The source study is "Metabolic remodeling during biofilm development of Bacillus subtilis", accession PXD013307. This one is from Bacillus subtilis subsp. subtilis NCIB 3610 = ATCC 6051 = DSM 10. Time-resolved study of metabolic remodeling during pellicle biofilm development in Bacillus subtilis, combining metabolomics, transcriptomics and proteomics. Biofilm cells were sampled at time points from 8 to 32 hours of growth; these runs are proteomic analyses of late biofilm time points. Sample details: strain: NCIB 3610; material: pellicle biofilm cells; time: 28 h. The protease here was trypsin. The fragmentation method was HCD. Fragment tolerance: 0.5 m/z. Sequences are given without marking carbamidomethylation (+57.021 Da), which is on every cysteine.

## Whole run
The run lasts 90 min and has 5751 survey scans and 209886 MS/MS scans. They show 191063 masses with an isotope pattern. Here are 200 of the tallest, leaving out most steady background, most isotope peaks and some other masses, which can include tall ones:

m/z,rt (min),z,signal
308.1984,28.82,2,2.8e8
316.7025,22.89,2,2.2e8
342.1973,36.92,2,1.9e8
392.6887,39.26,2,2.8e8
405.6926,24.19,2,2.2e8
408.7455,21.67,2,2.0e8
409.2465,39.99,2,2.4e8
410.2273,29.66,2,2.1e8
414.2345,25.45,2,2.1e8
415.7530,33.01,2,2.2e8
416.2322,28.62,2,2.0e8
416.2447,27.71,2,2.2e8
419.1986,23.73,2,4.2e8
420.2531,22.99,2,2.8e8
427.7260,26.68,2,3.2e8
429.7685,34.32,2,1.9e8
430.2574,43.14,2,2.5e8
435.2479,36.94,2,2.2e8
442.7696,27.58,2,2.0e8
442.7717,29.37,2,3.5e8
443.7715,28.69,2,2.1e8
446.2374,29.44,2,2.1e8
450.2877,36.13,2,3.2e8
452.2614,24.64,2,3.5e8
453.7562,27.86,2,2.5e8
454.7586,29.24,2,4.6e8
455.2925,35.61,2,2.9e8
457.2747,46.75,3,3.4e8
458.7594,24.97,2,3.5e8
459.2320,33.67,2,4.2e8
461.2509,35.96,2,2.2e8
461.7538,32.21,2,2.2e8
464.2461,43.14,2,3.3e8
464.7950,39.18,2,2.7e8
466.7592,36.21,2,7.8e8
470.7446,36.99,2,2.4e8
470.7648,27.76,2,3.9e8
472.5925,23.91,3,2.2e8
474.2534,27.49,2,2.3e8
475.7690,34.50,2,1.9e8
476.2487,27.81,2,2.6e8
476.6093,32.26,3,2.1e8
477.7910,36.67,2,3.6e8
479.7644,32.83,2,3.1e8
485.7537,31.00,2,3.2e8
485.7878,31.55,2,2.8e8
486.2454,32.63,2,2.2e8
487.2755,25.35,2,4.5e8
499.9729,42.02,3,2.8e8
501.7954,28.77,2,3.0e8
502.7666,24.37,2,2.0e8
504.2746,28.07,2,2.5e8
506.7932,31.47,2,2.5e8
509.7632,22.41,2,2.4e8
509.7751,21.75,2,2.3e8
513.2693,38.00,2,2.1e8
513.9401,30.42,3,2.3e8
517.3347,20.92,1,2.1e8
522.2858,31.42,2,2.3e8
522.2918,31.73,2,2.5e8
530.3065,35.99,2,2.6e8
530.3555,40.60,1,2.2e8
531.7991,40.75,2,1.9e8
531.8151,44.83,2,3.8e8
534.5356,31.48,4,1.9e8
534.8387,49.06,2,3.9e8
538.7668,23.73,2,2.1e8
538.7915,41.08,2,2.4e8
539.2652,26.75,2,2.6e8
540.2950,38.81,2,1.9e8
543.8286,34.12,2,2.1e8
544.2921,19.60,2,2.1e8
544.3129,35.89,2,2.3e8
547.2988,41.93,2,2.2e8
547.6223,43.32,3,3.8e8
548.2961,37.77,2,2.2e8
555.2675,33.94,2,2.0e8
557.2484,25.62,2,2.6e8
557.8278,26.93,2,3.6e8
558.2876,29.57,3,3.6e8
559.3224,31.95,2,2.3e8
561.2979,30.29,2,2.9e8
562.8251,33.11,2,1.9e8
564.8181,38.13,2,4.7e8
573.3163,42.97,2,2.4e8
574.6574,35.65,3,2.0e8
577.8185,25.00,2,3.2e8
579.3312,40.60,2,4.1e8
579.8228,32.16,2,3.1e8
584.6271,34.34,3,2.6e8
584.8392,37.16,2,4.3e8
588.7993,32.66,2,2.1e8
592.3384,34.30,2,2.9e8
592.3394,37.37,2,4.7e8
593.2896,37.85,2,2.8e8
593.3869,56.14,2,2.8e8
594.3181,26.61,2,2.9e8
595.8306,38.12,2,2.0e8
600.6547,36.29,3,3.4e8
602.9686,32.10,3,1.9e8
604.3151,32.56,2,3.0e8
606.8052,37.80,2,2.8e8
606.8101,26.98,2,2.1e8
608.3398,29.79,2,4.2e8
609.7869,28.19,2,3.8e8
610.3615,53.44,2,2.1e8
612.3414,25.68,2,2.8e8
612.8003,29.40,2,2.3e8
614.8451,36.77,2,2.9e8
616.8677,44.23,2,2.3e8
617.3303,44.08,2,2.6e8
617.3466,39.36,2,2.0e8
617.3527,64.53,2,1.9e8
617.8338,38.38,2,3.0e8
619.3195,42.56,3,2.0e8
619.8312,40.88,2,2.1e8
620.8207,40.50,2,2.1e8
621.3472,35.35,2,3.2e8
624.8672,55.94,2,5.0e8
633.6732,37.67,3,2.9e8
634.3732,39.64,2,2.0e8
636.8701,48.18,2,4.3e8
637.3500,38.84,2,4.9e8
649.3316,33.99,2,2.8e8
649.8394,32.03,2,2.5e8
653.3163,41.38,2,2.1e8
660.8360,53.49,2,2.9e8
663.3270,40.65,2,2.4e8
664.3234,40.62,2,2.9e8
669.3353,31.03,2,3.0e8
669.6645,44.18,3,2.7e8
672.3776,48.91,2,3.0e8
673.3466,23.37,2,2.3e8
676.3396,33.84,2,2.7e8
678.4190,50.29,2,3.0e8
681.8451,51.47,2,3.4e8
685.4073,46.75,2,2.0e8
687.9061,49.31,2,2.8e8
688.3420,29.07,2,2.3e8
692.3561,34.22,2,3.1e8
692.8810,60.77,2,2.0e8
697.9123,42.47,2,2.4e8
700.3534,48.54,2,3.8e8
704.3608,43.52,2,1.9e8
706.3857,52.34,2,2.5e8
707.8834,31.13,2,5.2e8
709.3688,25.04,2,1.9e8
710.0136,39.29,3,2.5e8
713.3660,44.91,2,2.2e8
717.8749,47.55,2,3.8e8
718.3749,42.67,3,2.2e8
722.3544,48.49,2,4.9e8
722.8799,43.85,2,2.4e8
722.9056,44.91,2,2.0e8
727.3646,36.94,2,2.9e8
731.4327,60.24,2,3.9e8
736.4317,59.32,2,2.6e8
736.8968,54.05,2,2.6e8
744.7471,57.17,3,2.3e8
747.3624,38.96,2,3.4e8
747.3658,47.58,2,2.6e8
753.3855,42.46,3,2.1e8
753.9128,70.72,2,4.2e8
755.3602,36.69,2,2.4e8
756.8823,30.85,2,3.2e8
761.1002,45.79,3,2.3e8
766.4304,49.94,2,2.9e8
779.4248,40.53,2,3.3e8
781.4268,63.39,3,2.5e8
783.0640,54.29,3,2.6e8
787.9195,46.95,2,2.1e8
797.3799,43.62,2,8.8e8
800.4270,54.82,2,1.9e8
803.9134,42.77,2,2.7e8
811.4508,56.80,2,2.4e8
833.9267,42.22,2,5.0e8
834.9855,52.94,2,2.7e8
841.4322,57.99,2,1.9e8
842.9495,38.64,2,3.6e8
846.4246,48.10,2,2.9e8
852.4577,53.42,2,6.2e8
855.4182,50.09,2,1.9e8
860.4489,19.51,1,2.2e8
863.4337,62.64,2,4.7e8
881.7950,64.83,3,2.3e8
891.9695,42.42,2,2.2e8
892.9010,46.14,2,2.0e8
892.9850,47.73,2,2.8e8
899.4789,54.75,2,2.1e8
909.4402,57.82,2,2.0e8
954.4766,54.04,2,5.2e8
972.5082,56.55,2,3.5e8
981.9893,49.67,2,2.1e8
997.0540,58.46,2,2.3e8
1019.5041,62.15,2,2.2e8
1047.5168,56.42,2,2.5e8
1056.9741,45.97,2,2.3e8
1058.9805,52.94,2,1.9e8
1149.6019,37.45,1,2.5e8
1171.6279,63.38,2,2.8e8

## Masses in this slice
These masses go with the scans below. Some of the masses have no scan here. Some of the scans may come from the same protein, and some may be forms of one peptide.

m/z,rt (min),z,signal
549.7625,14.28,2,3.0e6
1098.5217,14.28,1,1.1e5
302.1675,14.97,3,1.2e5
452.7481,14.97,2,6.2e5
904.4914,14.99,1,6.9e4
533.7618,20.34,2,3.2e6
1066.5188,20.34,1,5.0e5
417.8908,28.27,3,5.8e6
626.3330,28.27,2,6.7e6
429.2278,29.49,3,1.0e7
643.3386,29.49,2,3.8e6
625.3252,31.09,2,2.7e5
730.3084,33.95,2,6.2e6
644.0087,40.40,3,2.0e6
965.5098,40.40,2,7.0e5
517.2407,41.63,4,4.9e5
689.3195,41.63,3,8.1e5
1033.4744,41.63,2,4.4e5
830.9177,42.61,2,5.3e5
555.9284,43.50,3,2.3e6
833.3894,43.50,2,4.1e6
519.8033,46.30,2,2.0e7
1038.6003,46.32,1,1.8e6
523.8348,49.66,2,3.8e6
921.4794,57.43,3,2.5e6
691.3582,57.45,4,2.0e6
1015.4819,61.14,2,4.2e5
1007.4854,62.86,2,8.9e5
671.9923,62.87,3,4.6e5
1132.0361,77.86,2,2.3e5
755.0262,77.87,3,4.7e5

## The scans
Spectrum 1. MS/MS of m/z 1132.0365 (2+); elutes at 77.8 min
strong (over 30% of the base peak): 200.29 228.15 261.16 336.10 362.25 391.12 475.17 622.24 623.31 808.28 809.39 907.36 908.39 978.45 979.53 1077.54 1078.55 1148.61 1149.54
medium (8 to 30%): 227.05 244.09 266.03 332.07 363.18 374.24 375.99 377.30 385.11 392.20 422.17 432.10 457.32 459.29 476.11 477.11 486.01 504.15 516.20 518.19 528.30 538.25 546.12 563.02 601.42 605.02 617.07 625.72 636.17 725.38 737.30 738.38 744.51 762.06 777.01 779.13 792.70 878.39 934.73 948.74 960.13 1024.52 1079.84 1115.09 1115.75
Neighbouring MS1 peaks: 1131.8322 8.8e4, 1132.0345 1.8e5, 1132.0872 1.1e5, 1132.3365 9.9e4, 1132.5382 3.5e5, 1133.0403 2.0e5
Peptide call: NLYGDMEEYAVAVADFLTNK (confident, 99%)
Fragment ions:
- 261.16: y2
- 362.25: y3
- 475.17: y4
- 622.24: y5
- 737.30: y6
- 808.28: y7
- 907.36: y8
- 978.45: y9
- 1077.54: y10
- 1148.61: y11
- 228.15: b2
- 391.12: b3
- 563.02: b5
- 244.09: y2-NH3
- 374.24: b3-NH3
- 546.12: b5-NH3
- 200.29: a2
- 392.20: b3 isotope
- 738.38: y6 isotope

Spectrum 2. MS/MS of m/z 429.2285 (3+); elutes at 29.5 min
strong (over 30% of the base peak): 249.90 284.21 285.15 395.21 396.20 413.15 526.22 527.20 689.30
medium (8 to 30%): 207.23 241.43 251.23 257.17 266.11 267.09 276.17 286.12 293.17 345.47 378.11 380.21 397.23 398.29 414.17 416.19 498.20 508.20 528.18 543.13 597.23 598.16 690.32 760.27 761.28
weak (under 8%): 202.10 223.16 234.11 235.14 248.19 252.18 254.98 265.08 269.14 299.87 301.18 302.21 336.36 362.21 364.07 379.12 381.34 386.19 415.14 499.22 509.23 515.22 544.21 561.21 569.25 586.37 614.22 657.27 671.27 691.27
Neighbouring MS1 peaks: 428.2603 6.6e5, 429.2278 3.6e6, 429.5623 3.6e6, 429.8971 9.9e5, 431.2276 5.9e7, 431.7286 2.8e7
Peptide call: HFQIAYEIHK (confident, 99%)
Fragment ions:
- 284.21: y2
- 397.23: y3
- 689.30: y5
- 345.47: y5 2+
- 285.15: b2
- 413.15: b3
- 207.23: b3 2+
- 597.23: b5
- 266.11: y2-H2O
- 380.21: y3-NH3
- 671.27: y5-H2O
- 395.21: b3-H2O
- 257.17: a2
- 498.20: a4
- 508.20: b4-H2O or y4-H2O
- 526.22: y4 or b4
- 760.27: y6 or b6
- 396.20: b3-H2O isotope
- 414.17: b3 isotope
- 690.32: y5 isotope

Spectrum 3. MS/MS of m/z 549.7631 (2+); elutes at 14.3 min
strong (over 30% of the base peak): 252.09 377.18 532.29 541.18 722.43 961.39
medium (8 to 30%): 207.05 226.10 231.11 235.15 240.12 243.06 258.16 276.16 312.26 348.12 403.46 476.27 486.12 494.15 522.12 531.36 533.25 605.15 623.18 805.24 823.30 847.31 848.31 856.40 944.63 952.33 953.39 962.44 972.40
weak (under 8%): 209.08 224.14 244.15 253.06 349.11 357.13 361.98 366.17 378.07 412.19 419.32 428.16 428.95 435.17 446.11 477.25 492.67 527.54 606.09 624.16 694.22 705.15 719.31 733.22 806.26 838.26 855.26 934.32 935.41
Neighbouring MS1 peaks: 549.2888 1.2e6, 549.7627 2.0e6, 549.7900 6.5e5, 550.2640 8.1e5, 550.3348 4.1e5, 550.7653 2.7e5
Peptide call: HNNQEVTEK (confident, 99%)
Fragment ions:
- 276.16: y2
- 377.18: y3
- 476.27: y4
- 733.22: y6
- 847.31: y7
- 961.39: y8
- 252.09: b2
- 366.17: b3
- 494.15: b4
- 623.18: b5
- 312.26: b5 2+
- 722.43: b6
- 823.30: b7
- 952.33: b8
- 258.16: y2-H2O
- 235.15: b2-NH3
- 348.12: b3-H2O
- 705.15: b6-NH3
- 805.24: b7-H2O
- 934.32: b8-H2O
- 935.41: b8-NH3
- 224.14: a2
- 605.15: b5-H2O or y5
- 541.18: precursor-H2O 2+
- 378.07: y3 isotope
- 624.16: b5 isotope
- 848.31: y7 isotope
- 953.39: b8 isotope
- 962.44: y8 isotope

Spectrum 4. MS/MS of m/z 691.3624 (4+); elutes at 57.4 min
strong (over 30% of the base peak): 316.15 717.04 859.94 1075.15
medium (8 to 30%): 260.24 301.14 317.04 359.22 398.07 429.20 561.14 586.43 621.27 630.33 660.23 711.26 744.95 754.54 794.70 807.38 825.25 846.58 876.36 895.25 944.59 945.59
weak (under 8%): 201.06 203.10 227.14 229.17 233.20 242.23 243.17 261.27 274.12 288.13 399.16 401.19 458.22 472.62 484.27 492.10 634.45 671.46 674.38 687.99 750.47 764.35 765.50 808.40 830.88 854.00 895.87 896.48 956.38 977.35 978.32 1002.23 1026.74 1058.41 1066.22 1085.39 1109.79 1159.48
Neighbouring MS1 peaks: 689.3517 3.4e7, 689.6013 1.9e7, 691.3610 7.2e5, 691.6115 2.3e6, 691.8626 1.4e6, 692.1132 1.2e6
Peptide call: SVSDLIPYHYVTTDINHWYVVIK (confident, 99%)
Fragment ions:
- 260.24: y2
- 359.22: y3
- 458.22: y4
- 621.27: y5
- 807.38: y6
- 1058.41: y8
- 586.43: y9 2+
- 744.95: y12 2+
- 794.70: y13 2+
- 876.36: y14 2+
- 630.33: y15 3+
- 717.04: y17 3+
- 754.54: y18 3+
- 859.94: y21 3+
- 274.12: b3
- 242.23: y2-H2O
- 243.17: y2-NH3
- 484.27: b5-H2O
- 944.59: y7 or y15 2+
- 808.40: y6 isotope

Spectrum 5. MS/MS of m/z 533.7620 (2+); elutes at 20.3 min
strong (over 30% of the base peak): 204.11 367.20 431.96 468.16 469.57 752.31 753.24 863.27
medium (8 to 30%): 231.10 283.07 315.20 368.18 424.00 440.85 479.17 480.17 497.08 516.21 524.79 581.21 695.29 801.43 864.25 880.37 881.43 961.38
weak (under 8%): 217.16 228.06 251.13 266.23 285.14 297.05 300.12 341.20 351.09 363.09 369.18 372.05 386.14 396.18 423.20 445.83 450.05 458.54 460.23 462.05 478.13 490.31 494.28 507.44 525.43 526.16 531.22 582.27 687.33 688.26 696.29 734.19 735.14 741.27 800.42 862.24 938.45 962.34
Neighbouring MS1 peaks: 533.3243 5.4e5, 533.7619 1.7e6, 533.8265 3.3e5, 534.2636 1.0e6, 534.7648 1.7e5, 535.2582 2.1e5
Peptide call: DAQGNLTYGK (confident, 99%)
Fragment ions:
- 204.11: y2
- 367.20: y3
- 468.16: y4
- 581.21: y5
- 695.29: y6
- 752.31: y7
- 880.37: y8
- 440.85: y8 2+
- 315.20: b3
- 372.05: b4
- 863.27: b8
- 297.05: b3-H2O
- 524.79: precursor-H2O 2+
- 368.18: y3 isotope
- 696.29: y6 isotope
- 753.24: y7 isotope
- 864.25: b8 isotope
- 881.43: y8 isotope

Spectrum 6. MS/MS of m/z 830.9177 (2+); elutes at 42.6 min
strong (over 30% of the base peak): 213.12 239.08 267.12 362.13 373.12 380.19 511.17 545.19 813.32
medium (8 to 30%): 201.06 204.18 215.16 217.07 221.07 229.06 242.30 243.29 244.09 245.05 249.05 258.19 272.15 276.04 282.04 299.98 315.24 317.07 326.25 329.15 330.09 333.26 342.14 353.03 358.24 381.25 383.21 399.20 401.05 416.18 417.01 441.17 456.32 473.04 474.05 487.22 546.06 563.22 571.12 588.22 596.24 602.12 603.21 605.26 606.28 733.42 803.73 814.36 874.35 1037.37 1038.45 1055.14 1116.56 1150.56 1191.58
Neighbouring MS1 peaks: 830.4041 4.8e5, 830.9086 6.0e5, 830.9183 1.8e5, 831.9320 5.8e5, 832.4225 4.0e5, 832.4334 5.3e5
Peptide call: HEIMLSYLEPDSVK (confident, 99%)
Fragment ions:
- 333.26: y3
- 545.19: y5
- 1037.37: y9
- 1150.56: y10
- 267.12: b2
- 380.19: b3
- 511.17: b4
- 874.35: b7
- 1116.56: b9
- 229.06: y2-NH3
- 315.24: y3-H2O
- 249.05: b2-H2O
- 362.13: b3-H2O
- 606.28: b5-H2O
- 239.08: a2
- 596.24: a5
- 381.25: b3 isotope
- 546.06: y5 isotope
- 1038.45: y9 isotope

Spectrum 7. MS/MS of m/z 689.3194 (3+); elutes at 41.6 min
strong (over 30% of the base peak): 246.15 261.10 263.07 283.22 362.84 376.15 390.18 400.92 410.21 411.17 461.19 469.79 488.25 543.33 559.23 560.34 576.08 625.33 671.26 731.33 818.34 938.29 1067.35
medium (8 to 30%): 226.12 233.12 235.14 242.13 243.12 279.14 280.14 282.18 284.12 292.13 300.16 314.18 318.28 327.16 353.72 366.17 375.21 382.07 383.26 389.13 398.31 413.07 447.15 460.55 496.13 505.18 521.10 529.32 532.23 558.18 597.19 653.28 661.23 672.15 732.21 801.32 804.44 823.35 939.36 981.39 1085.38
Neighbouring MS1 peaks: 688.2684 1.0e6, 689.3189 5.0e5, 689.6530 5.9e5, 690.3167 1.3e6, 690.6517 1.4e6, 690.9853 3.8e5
Peptide call: EDRHDAVDFYQMAIEAR (confident, 99%)
Fragment ions:
- 246.15: y2
- 375.21: y3
- 488.25: y4
- 559.23: y5
- 818.34: y7
- 981.39: y8
- 653.28: b5
- 327.16: b5 2+
- 823.35: b7
- 938.29: b8
- 469.79: b8 2+
- 1085.38: b9
- 543.33: b9 2+
- 801.32: y7-NH3
- 521.10: b4-NH3
- 362.84: b6 2+ or b9 3+
- 560.34: y5 isotope
- 939.36: b8 isotope

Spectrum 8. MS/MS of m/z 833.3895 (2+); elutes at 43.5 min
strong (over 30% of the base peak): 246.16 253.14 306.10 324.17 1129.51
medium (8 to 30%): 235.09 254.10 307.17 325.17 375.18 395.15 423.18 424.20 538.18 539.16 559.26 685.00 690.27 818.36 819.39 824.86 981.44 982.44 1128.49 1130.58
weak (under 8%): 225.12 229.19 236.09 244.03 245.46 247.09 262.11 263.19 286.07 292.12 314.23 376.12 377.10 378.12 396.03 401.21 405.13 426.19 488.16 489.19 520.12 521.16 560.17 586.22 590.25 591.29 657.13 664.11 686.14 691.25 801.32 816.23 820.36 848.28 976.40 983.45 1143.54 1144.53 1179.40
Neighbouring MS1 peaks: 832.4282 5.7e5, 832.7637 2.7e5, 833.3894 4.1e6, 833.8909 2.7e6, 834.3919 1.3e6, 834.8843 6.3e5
Compared with scan 7, this peptide measures about 400.17 Da lighter. The peaks in common include that scan's y2, y3, y4, y5, y7 and y8. Moved by the same mass: that scan's b5 to 253.14 (b2 here), b7 to 423.18 (b4 here), b8 to 538.18 (b5 here).
Peptide call: HDAVDFYQMAIEAR (confident, 99%)
Fragment ions:
- 246.16: y2
- 375.18: y3
- 488.16: y4
- 559.26: y5
- 690.27: y6
- 818.36: y7
- 981.44: y8
- 1128.49: y9
- 253.14: b2
- 324.17: b3
- 423.18: b4
- 538.18: b5
- 848.28: b7
- 976.40: b8
- 801.32: y7-NH3
- 235.09: b2-H2O
- 306.10: b3-H2O
- 405.13: b4-H2O
- 520.12: b5-H2O
- 225.12: a2
- 395.15: a4
- 424.20: b4 isotope
- 539.16: b5 isotope
- 560.17: y5 isotope
- 691.25: y6 isotope

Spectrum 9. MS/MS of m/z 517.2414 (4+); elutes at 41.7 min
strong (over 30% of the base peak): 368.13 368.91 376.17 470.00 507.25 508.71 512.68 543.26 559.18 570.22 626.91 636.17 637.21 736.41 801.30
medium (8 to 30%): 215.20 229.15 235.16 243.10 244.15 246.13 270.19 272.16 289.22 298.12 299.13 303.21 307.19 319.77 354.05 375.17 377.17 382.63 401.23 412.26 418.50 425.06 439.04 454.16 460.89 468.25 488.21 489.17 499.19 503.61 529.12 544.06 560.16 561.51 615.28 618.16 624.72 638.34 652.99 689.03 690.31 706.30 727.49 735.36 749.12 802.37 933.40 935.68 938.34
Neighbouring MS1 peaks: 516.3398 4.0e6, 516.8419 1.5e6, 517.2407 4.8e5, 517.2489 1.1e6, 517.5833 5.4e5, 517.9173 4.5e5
Same neutral mass as scan 7, in a different charge state and at about the same time. Recurring here: that scan's b8, b8 2+, b9 2+, y2, y3, y4 and y5.
Peptide call: EDRHDAVDFYQMAIEAR (confident, 99%)
Fragment ions:
- 246.13: y2
- 375.17: y3
- 488.21: y4
- 559.18: y5
- 690.31: y6
- 401.23: b3
- 412.26: b7 2+
- 938.34: b8
- 470.00: b8 2+
- 543.26: b9 2+
- 624.72: b10 2+
- 689.03: b11 2+
- 636.17: b5-NH3
- 706.30: b6-H2O
- 512.68: precursor-H2O 4+
- 560.16: y5 isotope
- 637.21: b5-NH3 isotope

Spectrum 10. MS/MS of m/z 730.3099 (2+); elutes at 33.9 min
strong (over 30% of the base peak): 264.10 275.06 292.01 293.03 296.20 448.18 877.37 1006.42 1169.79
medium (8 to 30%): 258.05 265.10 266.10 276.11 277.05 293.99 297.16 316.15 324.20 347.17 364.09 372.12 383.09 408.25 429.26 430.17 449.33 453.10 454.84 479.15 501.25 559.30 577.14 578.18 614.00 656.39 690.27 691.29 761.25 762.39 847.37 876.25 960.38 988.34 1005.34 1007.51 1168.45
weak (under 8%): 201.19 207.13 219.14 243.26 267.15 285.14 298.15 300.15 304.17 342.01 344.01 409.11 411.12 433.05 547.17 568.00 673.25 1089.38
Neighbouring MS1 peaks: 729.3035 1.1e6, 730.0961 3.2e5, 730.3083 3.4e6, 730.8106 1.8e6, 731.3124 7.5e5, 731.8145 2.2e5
Peptide call: MCYEDALETAEK (confident, 99%)
Fragment ions:
- 276.11: y2
- 347.17: y3
- 448.18: y4
- 577.14: y5
- 690.27: y6
- 761.25: y7
- 876.25: y8
- 1005.34: y9
- 1168.45: y10
- 292.01: b2
- 258.05: y2-H2O
- 673.25: y6-NH3
- 988.34: y9-NH3
- 264.10: a2

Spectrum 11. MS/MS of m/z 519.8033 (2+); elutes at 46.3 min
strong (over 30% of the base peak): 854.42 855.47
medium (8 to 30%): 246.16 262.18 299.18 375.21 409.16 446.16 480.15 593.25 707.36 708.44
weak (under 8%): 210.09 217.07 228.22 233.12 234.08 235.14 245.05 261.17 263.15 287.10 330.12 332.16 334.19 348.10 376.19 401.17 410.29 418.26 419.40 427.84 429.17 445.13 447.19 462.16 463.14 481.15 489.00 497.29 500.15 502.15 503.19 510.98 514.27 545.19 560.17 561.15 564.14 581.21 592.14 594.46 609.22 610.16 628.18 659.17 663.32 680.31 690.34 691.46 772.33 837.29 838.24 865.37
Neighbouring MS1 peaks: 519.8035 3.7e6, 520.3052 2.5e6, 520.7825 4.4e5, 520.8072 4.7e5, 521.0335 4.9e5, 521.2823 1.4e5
Peptide call: AIFNLAYVK (confident, 99%)
Fragment ions:
- 246.16: y2
- 409.16: y3
- 480.15: y4
- 593.25: y5
- 707.36: y6
- 854.42: y7
- 332.16: b3
- 446.16: b4
- 462.16: y4-H2O
- 690.34: y6-NH3
- 429.17: b4-NH3
- 410.29: y3 isotope
- 447.19: b4 isotope
- 481.15: y4 isotope
- 708.44: y6 isotope
- 855.47: y7 isotope

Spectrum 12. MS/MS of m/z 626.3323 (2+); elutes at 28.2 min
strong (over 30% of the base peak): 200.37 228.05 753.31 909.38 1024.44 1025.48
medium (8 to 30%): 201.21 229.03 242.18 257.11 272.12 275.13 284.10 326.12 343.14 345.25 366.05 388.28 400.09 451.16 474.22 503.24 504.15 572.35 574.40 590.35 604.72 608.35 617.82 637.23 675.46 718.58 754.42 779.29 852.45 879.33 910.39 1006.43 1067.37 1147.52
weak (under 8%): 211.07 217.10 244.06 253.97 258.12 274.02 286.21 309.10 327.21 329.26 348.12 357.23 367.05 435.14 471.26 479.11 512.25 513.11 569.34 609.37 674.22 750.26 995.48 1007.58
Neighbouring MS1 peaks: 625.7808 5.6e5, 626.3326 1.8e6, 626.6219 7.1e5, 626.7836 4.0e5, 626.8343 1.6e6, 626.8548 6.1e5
Peptide call: NIDGVYSDLKK (confident, 99%)
Fragment ions:
- 275.13: y2
- 388.28: y3
- 503.24: y4
- 590.35: y5
- 753.31: y6
- 852.45: y7
- 909.38: y8
- 1024.44: y9
- 569.34: y10 2+
- 228.05: b2
- 343.14: b3
- 400.09: b4
- 257.11: y2-H2O
- 1006.43: y9-H2O
- 211.07: b2-NH3
- 326.12: b3-NH3
- 471.26: a5
- 754.42: y6 isotope
- 910.39: y8 isotope
- 1007.58: y9-H2O isotope
- 1025.48: y9 isotope

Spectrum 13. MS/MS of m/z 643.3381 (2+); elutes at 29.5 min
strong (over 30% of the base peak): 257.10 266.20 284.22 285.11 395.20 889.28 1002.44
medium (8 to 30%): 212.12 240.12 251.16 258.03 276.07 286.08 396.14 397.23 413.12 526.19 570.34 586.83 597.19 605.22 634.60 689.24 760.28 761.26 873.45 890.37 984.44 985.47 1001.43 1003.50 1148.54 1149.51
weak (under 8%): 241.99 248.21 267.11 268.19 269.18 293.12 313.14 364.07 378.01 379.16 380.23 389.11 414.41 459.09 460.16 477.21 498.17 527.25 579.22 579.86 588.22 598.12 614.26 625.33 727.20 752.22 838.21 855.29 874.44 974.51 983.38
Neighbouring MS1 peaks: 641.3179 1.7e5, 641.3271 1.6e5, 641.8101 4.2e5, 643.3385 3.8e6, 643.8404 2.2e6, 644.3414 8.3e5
Same neutral mass as scan 2, in a different charge state and at about the same time. The peaks in common include scan 2's b2, b3, b5, y2, y3 and y5.
Peptide call: HFQIAYEIHK (confident, 99%)
Fragment ions:
- 284.22: y2
- 397.23: y3
- 689.24: y5
- 873.45: y7
- 1001.43: y8
- 1148.54: y9
- 285.11: b2
- 413.12: b3
- 597.19: b5
- 889.28: b7
- 1002.44: b8
- 570.34: b9 2+
- 266.20: y2-H2O
- 855.29: y7-H2O
- 983.38: y8-H2O
- 395.20: b3-H2O
- 579.22: b5-H2O
- 257.10: a2
- 498.17: a4
- 974.51: a8
- 526.19: y4 or b4
- 760.28: y6 or b6
- 984.44: b8-H2O or y8-NH3
- 598.12: b5 isotope
- 874.44: y7 isotope
- 890.37: b7 isotope
- 1003.50: b8 isotope
- 1149.51: y9 isotope

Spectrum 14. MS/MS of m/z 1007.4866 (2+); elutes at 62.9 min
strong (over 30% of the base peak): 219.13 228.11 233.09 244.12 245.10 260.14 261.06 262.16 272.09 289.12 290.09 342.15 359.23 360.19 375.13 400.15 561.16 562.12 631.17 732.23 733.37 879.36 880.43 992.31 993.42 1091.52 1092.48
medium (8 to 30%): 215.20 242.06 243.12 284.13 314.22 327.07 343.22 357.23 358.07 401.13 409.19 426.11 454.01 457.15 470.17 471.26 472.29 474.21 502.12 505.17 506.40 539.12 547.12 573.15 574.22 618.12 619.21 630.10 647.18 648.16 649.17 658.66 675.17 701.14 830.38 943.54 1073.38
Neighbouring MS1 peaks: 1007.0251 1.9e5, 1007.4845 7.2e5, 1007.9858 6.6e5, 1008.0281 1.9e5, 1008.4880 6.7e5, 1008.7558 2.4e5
Peptide call: EMVQCQFVIFGNWLDK (confident, 99%)
Fragment ions:
- 375.13: y3
- 561.16: y4
- 675.17: y5
- 732.23: y6
- 879.36: y7
- 992.31: y8
- 1091.52: y9
- 261.06: b2
- 648.16: b5
- 357.23: y3-H2O
- 243.12: b2-H2O
- 342.15: b3-H2O
- 470.17: b4-H2O
- 630.10: b5-H2O
- 631.17: b5-NH3
- 233.09: a2

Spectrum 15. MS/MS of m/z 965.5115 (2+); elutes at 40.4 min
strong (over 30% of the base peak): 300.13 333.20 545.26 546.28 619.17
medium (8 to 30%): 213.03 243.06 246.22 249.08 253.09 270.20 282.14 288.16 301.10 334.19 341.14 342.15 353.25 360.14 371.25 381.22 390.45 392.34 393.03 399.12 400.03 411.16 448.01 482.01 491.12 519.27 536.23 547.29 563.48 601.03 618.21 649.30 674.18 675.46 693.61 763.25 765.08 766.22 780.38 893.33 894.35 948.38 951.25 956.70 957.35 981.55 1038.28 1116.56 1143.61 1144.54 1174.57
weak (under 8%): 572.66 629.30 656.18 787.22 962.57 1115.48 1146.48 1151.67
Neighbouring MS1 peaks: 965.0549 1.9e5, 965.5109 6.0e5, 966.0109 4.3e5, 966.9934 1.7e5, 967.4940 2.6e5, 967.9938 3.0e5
Compared with scan 6, this peptide measures about 269.19 Da heavier. Shared peaks include scan 6's y3 and y5. Moved by the same mass: scan 6's b2 to 536.23 (b4 here), b3 to 649.30 (b5 here), b4 to 780.38 (b6 here), b7 to 1143.61 (b9 here).
Peptide call: LRHEIMLSYLEPDSVK (confident, 99%)
Fragment ions:
- 246.22: y2
- 333.20: y3
- 545.26: y5
- 674.18: y6
- 787.22: y7
- 270.20: b2
- 536.23: b4
- 649.30: b5
- 780.38: b6
- 1143.61: b9
- 629.30: b10 2+
- 656.18: y6-H2O
- 253.09: b2-NH3
- 519.27: b4-NH3
- 962.57: b8-H2O
- 1115.48: a9
- 956.70: precursor-H2O 2+
- 546.28: y5 isotope
- 1144.54: b9 isotope

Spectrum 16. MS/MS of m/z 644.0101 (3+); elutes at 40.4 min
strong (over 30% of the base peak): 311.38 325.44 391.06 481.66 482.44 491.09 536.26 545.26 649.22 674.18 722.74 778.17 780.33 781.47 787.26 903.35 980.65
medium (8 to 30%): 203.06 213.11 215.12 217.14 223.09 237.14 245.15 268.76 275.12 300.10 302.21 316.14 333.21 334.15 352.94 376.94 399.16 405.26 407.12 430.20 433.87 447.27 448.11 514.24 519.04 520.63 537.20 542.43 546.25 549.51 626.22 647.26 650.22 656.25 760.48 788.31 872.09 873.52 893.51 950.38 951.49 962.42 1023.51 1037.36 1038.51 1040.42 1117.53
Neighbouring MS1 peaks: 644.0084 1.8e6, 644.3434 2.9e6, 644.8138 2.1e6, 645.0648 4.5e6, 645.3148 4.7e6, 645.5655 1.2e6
The same neutral mass as scan 15, in a different charge state and at about the same time. Shared peaks include that scan's b4, b5, b6, y3, y5, y6 and y7.
Peptide call: LRHEIMLSYLEPDSVK (confident, 99%)
Fragment ions:
- 333.21: y3
- 545.26: y5
- 674.18: y6
- 787.26: y7
- 950.38: y8
- 1037.36: y9
- 407.12: b3
- 536.26: b4
- 268.76: b4 2+
- 649.22: b5
- 325.44: b5 2+
- 780.33: b6
- 391.06: b6 2+
- 893.51: b7
- 447.27: b7 2+
- 980.65: b8
- 491.09: b8 2+
- 430.20: y4-H2O
- 656.25: y6-H2O
- 962.42: b8-H2O
- 481.66: b8-H2O 2+
- 316.14: y3-NH3 or b5-H2O 2+
- 519.04: y9 2+ or b4-NH3
- 537.20: b4 isotope
- 546.25: y5 isotope
- 650.22: b5 isotope
- 788.31: y7 isotope

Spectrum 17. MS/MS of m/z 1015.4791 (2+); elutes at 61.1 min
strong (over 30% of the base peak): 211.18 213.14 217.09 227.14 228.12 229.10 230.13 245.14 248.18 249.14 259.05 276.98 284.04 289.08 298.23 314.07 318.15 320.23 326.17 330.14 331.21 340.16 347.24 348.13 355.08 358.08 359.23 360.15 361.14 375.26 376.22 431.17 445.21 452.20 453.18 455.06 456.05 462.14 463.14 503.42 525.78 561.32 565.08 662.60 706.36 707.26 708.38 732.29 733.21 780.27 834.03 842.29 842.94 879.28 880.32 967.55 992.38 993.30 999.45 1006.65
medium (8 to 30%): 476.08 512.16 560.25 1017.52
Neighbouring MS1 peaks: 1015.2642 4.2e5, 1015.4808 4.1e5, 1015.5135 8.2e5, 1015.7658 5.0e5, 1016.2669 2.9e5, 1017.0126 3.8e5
Against scan 14, the neutral mass is about 15.99 Da heavier. Recurring here: scan 14's y3, y4, y6, y7 and y8. Moved by the same mass: scan 14's b2 to 276.98.
Peptide call: EM(ox)VQCQFVIFGNWLDK (fairly confident, 90%)
Fragment ions:
- 375.26: y3
- 561.32: y4
- 732.29: y6
- 879.28: y7
- 992.38: y8
- 276.98: b2
- 376.22: b3
- 476.08: a4
- 1006.65: precursor-H2O 2+
- 733.21: y6 isotope

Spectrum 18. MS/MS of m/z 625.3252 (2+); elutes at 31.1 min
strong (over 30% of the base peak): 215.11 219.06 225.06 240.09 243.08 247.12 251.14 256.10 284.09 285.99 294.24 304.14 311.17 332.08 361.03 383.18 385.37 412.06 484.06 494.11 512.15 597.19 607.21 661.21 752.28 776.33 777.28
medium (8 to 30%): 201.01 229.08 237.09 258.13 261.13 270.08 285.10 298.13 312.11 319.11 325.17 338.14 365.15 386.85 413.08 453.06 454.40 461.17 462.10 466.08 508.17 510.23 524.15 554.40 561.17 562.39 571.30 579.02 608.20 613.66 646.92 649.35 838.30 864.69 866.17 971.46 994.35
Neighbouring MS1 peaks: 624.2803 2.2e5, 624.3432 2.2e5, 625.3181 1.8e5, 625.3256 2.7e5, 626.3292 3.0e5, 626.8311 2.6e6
Peptide call: AALELYQEGQK (fairly confident, 90%)
Fragment ions:
- 332.08: y3
- 461.17: y4
- 752.28: y6
- 994.35: y8
- 554.40: y9 2+
- 256.10: b3
- 661.21: b6

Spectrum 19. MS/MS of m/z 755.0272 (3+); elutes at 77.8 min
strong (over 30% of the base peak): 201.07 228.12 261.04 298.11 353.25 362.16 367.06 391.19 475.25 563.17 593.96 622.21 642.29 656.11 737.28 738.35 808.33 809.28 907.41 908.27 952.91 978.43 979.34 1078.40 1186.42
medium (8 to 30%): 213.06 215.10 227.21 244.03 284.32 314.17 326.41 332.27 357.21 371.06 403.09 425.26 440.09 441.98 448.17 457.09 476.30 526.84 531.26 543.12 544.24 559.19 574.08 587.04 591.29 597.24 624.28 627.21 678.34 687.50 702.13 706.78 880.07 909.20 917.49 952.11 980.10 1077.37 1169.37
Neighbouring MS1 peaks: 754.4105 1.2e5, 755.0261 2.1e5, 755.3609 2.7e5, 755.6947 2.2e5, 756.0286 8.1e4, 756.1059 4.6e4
The same neutral mass as scan 1, at another charge and at about the same time. Recurring here: that scan's y3, y4, y5, y6, y7, y8, y9 and y10.
Peptide call: NLYGDMEEYAVAVADFLTNK (confident, 99%)
Fragment ions:
- 261.04: y2
- 362.16: y3
- 475.25: y4
- 622.21: y5
- 737.28: y6
- 808.33: y7
- 907.41: y8
- 978.43: y9
- 1077.37: y10
- 656.11: y12 2+
- 228.12: b2
- 391.19: b3
- 448.17: b4
- 563.17: b5
- 1186.42: b10
- 593.96: b10 2+
- 244.03: y2-NH3
- 1169.37: b10-NH3
- 809.28: y7 isotope
- 908.27: y8 isotope
- 979.34: y9 isotope

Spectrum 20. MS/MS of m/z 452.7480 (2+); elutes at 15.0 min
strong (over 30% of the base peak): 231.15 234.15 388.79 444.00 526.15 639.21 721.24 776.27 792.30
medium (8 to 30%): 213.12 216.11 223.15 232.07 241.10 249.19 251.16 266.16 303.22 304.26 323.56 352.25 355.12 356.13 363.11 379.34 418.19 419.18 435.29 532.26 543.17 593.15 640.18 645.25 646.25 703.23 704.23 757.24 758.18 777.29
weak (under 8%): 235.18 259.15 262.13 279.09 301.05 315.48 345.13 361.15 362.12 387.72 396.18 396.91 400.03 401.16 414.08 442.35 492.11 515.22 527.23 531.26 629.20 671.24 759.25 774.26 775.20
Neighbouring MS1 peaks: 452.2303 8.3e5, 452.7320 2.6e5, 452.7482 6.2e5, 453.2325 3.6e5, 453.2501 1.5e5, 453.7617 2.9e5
Peptide call: KHIYESK (confident, 99%)
Fragment ions:
- 234.15: y2
- 363.11: y3
- 526.15: y4
- 639.21: y5
- 776.27: y6
- 388.79: y6 2+
- 266.16: b2
- 379.34: b3
- 671.24: b5
- 758.18: b6
- 216.11: y2-H2O
- 345.13: y3-H2O
- 249.19: b2-NH3
- 361.15: b3-H2O
- 444.00: precursor-H2O 2+
- 527.23: y4 isotope
- 640.18: y5 isotope
- 777.29: y6 isotope

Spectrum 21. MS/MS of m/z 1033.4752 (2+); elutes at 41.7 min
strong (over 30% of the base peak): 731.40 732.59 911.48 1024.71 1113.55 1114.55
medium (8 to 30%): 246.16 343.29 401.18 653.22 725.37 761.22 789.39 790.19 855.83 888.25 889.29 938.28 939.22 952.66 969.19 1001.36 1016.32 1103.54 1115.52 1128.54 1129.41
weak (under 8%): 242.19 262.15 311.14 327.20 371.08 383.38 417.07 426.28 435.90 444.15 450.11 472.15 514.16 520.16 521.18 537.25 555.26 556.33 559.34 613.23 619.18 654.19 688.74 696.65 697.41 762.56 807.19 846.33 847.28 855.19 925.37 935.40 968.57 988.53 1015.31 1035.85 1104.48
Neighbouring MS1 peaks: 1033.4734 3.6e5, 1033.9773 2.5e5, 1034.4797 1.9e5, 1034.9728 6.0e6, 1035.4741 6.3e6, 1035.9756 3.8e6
Same neutral mass as scan 7, at another charge and at about the same time. The peaks in common include that scan's b5, b8, y2 and y5.
Peptide call: EDRHDAVDFYQMAIEAR (confident, 99%)
Fragment ions:
- 246.16: y2
- 559.34: y5
- 1128.54: y9
- 911.48: y15 2+
- 969.19: y16 2+
- 401.18: b3
- 653.22: b5
- 938.28: b8
- 520.16: b4-H2O
- 1024.71: precursor-H2O 2+
- 654.19: b5 isotope
- 939.22: b8 isotope
- 1129.41: y9 isotope

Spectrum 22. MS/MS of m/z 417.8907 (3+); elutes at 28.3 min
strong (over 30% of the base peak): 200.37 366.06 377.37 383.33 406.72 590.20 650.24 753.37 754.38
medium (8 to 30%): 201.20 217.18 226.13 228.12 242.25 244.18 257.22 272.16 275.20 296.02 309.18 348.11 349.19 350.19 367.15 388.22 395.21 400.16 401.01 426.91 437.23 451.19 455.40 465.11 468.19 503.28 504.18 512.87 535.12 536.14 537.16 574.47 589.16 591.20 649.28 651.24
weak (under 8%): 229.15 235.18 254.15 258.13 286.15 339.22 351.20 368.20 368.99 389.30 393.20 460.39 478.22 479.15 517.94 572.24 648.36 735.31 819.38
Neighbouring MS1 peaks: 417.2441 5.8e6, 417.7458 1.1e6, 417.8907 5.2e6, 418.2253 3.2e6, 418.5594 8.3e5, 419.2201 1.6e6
The same neutral mass as scan 12, in a different charge state and at about the same time. Shared peaks include that scan's b2, b4, y2, y3, y4, y5 and y6.
Peptide call: NIDGVYSDLKK (confident, 99%)
Fragment ions:
- 275.20: y2
- 388.22: y3
- 503.28: y4
- 590.20: y5
- 753.37: y6
- 377.37: y6 2+
- 426.91: y7 2+
- 455.40: y8 2+
- 512.87: y9 2+
- 228.12: b2
- 400.16: b4
- 366.06: b7-H2O 2+
- 389.30: y3 isotope
- 504.18: y4 isotope
- 591.20: y5 isotope
- 754.38: y6 isotope

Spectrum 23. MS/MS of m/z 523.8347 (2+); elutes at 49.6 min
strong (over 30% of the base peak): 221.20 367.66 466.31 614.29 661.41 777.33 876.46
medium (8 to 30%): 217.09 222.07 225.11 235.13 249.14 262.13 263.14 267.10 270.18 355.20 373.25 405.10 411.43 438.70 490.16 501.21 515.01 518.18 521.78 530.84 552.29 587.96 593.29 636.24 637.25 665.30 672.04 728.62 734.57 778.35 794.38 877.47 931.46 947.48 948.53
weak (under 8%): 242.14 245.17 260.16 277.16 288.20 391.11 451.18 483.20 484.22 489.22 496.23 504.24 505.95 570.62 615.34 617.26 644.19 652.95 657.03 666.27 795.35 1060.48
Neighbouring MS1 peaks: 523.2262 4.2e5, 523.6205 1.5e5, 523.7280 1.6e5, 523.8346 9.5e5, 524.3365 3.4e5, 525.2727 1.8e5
Peptide call: VAVYLQLLK (confident, 99%)
Fragment ions:
- 260.16: y2
- 373.25: y3
- 501.21: y4
- 614.29: y5
- 777.33: y6
- 876.46: y7
- 438.70: y7 2+
- 947.48: y8
- 270.18: b3
- 355.20: y3-H2O
- 483.20: y4-H2O
- 484.22: y4-NH3
- 405.10: a4
- 518.18: a5
- 515.01: precursor-H2O 2+
- 615.34: y5 isotope
- 778.35: y6 isotope
- 877.47: y7 isotope
- 948.53: y8 isotope

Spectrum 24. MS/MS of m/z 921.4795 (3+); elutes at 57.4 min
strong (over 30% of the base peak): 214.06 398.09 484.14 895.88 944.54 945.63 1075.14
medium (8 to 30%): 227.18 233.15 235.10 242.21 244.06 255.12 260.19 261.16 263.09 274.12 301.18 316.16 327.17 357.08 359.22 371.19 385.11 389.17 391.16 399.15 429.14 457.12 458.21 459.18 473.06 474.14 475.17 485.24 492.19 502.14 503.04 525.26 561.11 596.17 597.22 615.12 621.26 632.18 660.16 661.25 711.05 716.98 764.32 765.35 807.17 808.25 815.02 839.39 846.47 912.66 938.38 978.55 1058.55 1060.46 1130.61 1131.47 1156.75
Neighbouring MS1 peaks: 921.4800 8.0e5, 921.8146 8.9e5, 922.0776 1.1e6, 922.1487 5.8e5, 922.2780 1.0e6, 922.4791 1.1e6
Same neutral mass as scan 4, in a different charge state and at about the same time. Recurring here: scan 4's b3, y2, y3, y4, y5 and y8.
Peptide call: SVSDLIPYHYVTTDINHWYVVIK (confident, 99%)
Fragment ions:
- 260.19: y2
- 359.22: y3
- 458.21: y4
- 621.26: y5
- 944.54: y7
- 1058.55: y8
- 274.12: b3
- 389.17: b4
- 978.55: b17 2+
- 242.21: y2-H2O
- 371.19: b4-H2O
- 484.14: b5-H2O

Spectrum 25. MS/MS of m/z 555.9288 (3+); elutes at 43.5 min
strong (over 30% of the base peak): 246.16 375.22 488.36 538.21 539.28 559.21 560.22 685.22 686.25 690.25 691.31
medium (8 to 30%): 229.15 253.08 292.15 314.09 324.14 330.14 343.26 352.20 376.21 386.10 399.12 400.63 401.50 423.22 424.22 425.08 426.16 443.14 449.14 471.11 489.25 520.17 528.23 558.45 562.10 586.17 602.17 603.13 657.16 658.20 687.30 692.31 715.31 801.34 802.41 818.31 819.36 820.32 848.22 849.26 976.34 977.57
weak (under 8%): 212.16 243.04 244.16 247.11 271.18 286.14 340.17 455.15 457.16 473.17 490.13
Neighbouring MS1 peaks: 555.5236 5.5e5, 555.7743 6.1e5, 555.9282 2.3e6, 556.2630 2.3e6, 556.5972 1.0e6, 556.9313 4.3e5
Same neutral mass as scan 8, in a different charge state and at about the same time. Shared peaks include scan 8's b7, b8, y2, y3, y4, y5, y6 and y7.
Peptide call: HDAVDFYQMAIEAR (confident, 99%)
Fragment ions:
- 246.16: y2
- 375.22: y3
- 488.36: y4
- 559.21: y5
- 690.25: y6
- 818.31: y7
- 253.08: b2
- 324.14: b3
- 423.22: b4
- 212.16: b4 2+
- 538.21: b5
- 685.22: b6
- 343.26: b6 2+
- 848.22: b7
- 425.08: b7 2+
- 976.34: b8
- 520.17: b5-H2O
- 376.21: y3 isotope
- 489.25: y4 isotope
- 560.22: y5 isotope
- 686.25: b6 isotope
- 691.31: y6 isotope

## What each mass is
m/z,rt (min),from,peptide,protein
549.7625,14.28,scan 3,HNNQEVTEK,rapP
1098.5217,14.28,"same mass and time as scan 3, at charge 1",HNNQEVTEK,rapP
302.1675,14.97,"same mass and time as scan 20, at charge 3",KHIYESK,rapP
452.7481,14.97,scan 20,KHIYESK,rapP
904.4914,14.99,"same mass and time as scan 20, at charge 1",KHIYESK,rapP
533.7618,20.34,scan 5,DAQGNLTYGK,rapP
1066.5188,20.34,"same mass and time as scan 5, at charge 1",DAQGNLTYGK,rapP
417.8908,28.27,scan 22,NIDGVYSDLKK,rapP
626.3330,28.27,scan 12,NIDGVYSDLKK,rapP
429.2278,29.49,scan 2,HFQIAYEIHK,rapP
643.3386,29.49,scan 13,HFQIAYEIHK,rapP
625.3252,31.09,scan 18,AALELYQEGQK,rapP
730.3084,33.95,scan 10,MCYEDALETAEK,rapP
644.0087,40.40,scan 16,LRHEIMLSYLEPDSVK,rapP
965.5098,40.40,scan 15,LRHEIMLSYLEPDSVK,rapP
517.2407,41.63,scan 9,EDRHDAVDFYQMAIEAR,rapP
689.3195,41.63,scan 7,EDRHDAVDFYQMAIEAR,rapP
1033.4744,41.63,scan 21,EDRHDAVDFYQMAIEAR,rapP
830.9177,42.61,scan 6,HEIMLSYLEPDSVK,rapP
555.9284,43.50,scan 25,HDAVDFYQMAIEAR,rapP
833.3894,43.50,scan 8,HDAVDFYQMAIEAR,rapP
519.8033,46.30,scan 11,AIFNLAYVK,rapP
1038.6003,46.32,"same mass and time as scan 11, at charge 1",AIFNLAYVK,rapP
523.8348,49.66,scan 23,VAVYLQLLK,rapP
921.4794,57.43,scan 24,SVSDLIPYHYVTTDINHWYVVIK,rapP
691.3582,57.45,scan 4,SVSDLIPYHYVTTDINHWYVVIK,rapP
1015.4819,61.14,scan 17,EM(ox)VQCQFVIFGNWLDK,rapP
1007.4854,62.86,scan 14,EMVQCQFVIFGNWLDK,rapP
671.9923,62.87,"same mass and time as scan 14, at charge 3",EMVQCQFVIFGNWLDK,rapP
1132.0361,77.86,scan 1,NLYGDMEEYAVAVADFLTNK,rapP
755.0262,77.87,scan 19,NLYGDMEEYAVAVADFLTNK,rapP

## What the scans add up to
- Scans 1, 2, 3, 4, 5, 6, 7, 8, 9, 10, 11, 12, 13, 14, 15, 16, 17, 18, 19, 20, 21, 22, 23, 24 and 25: 16 peptides of Rap phosphatase (rapP, R9RWQ9). These scans cover residues 2-24, 51-86, 179-216, 253-262, 265-280, 288-298, 303-311 and 338-374 of its 387 residues.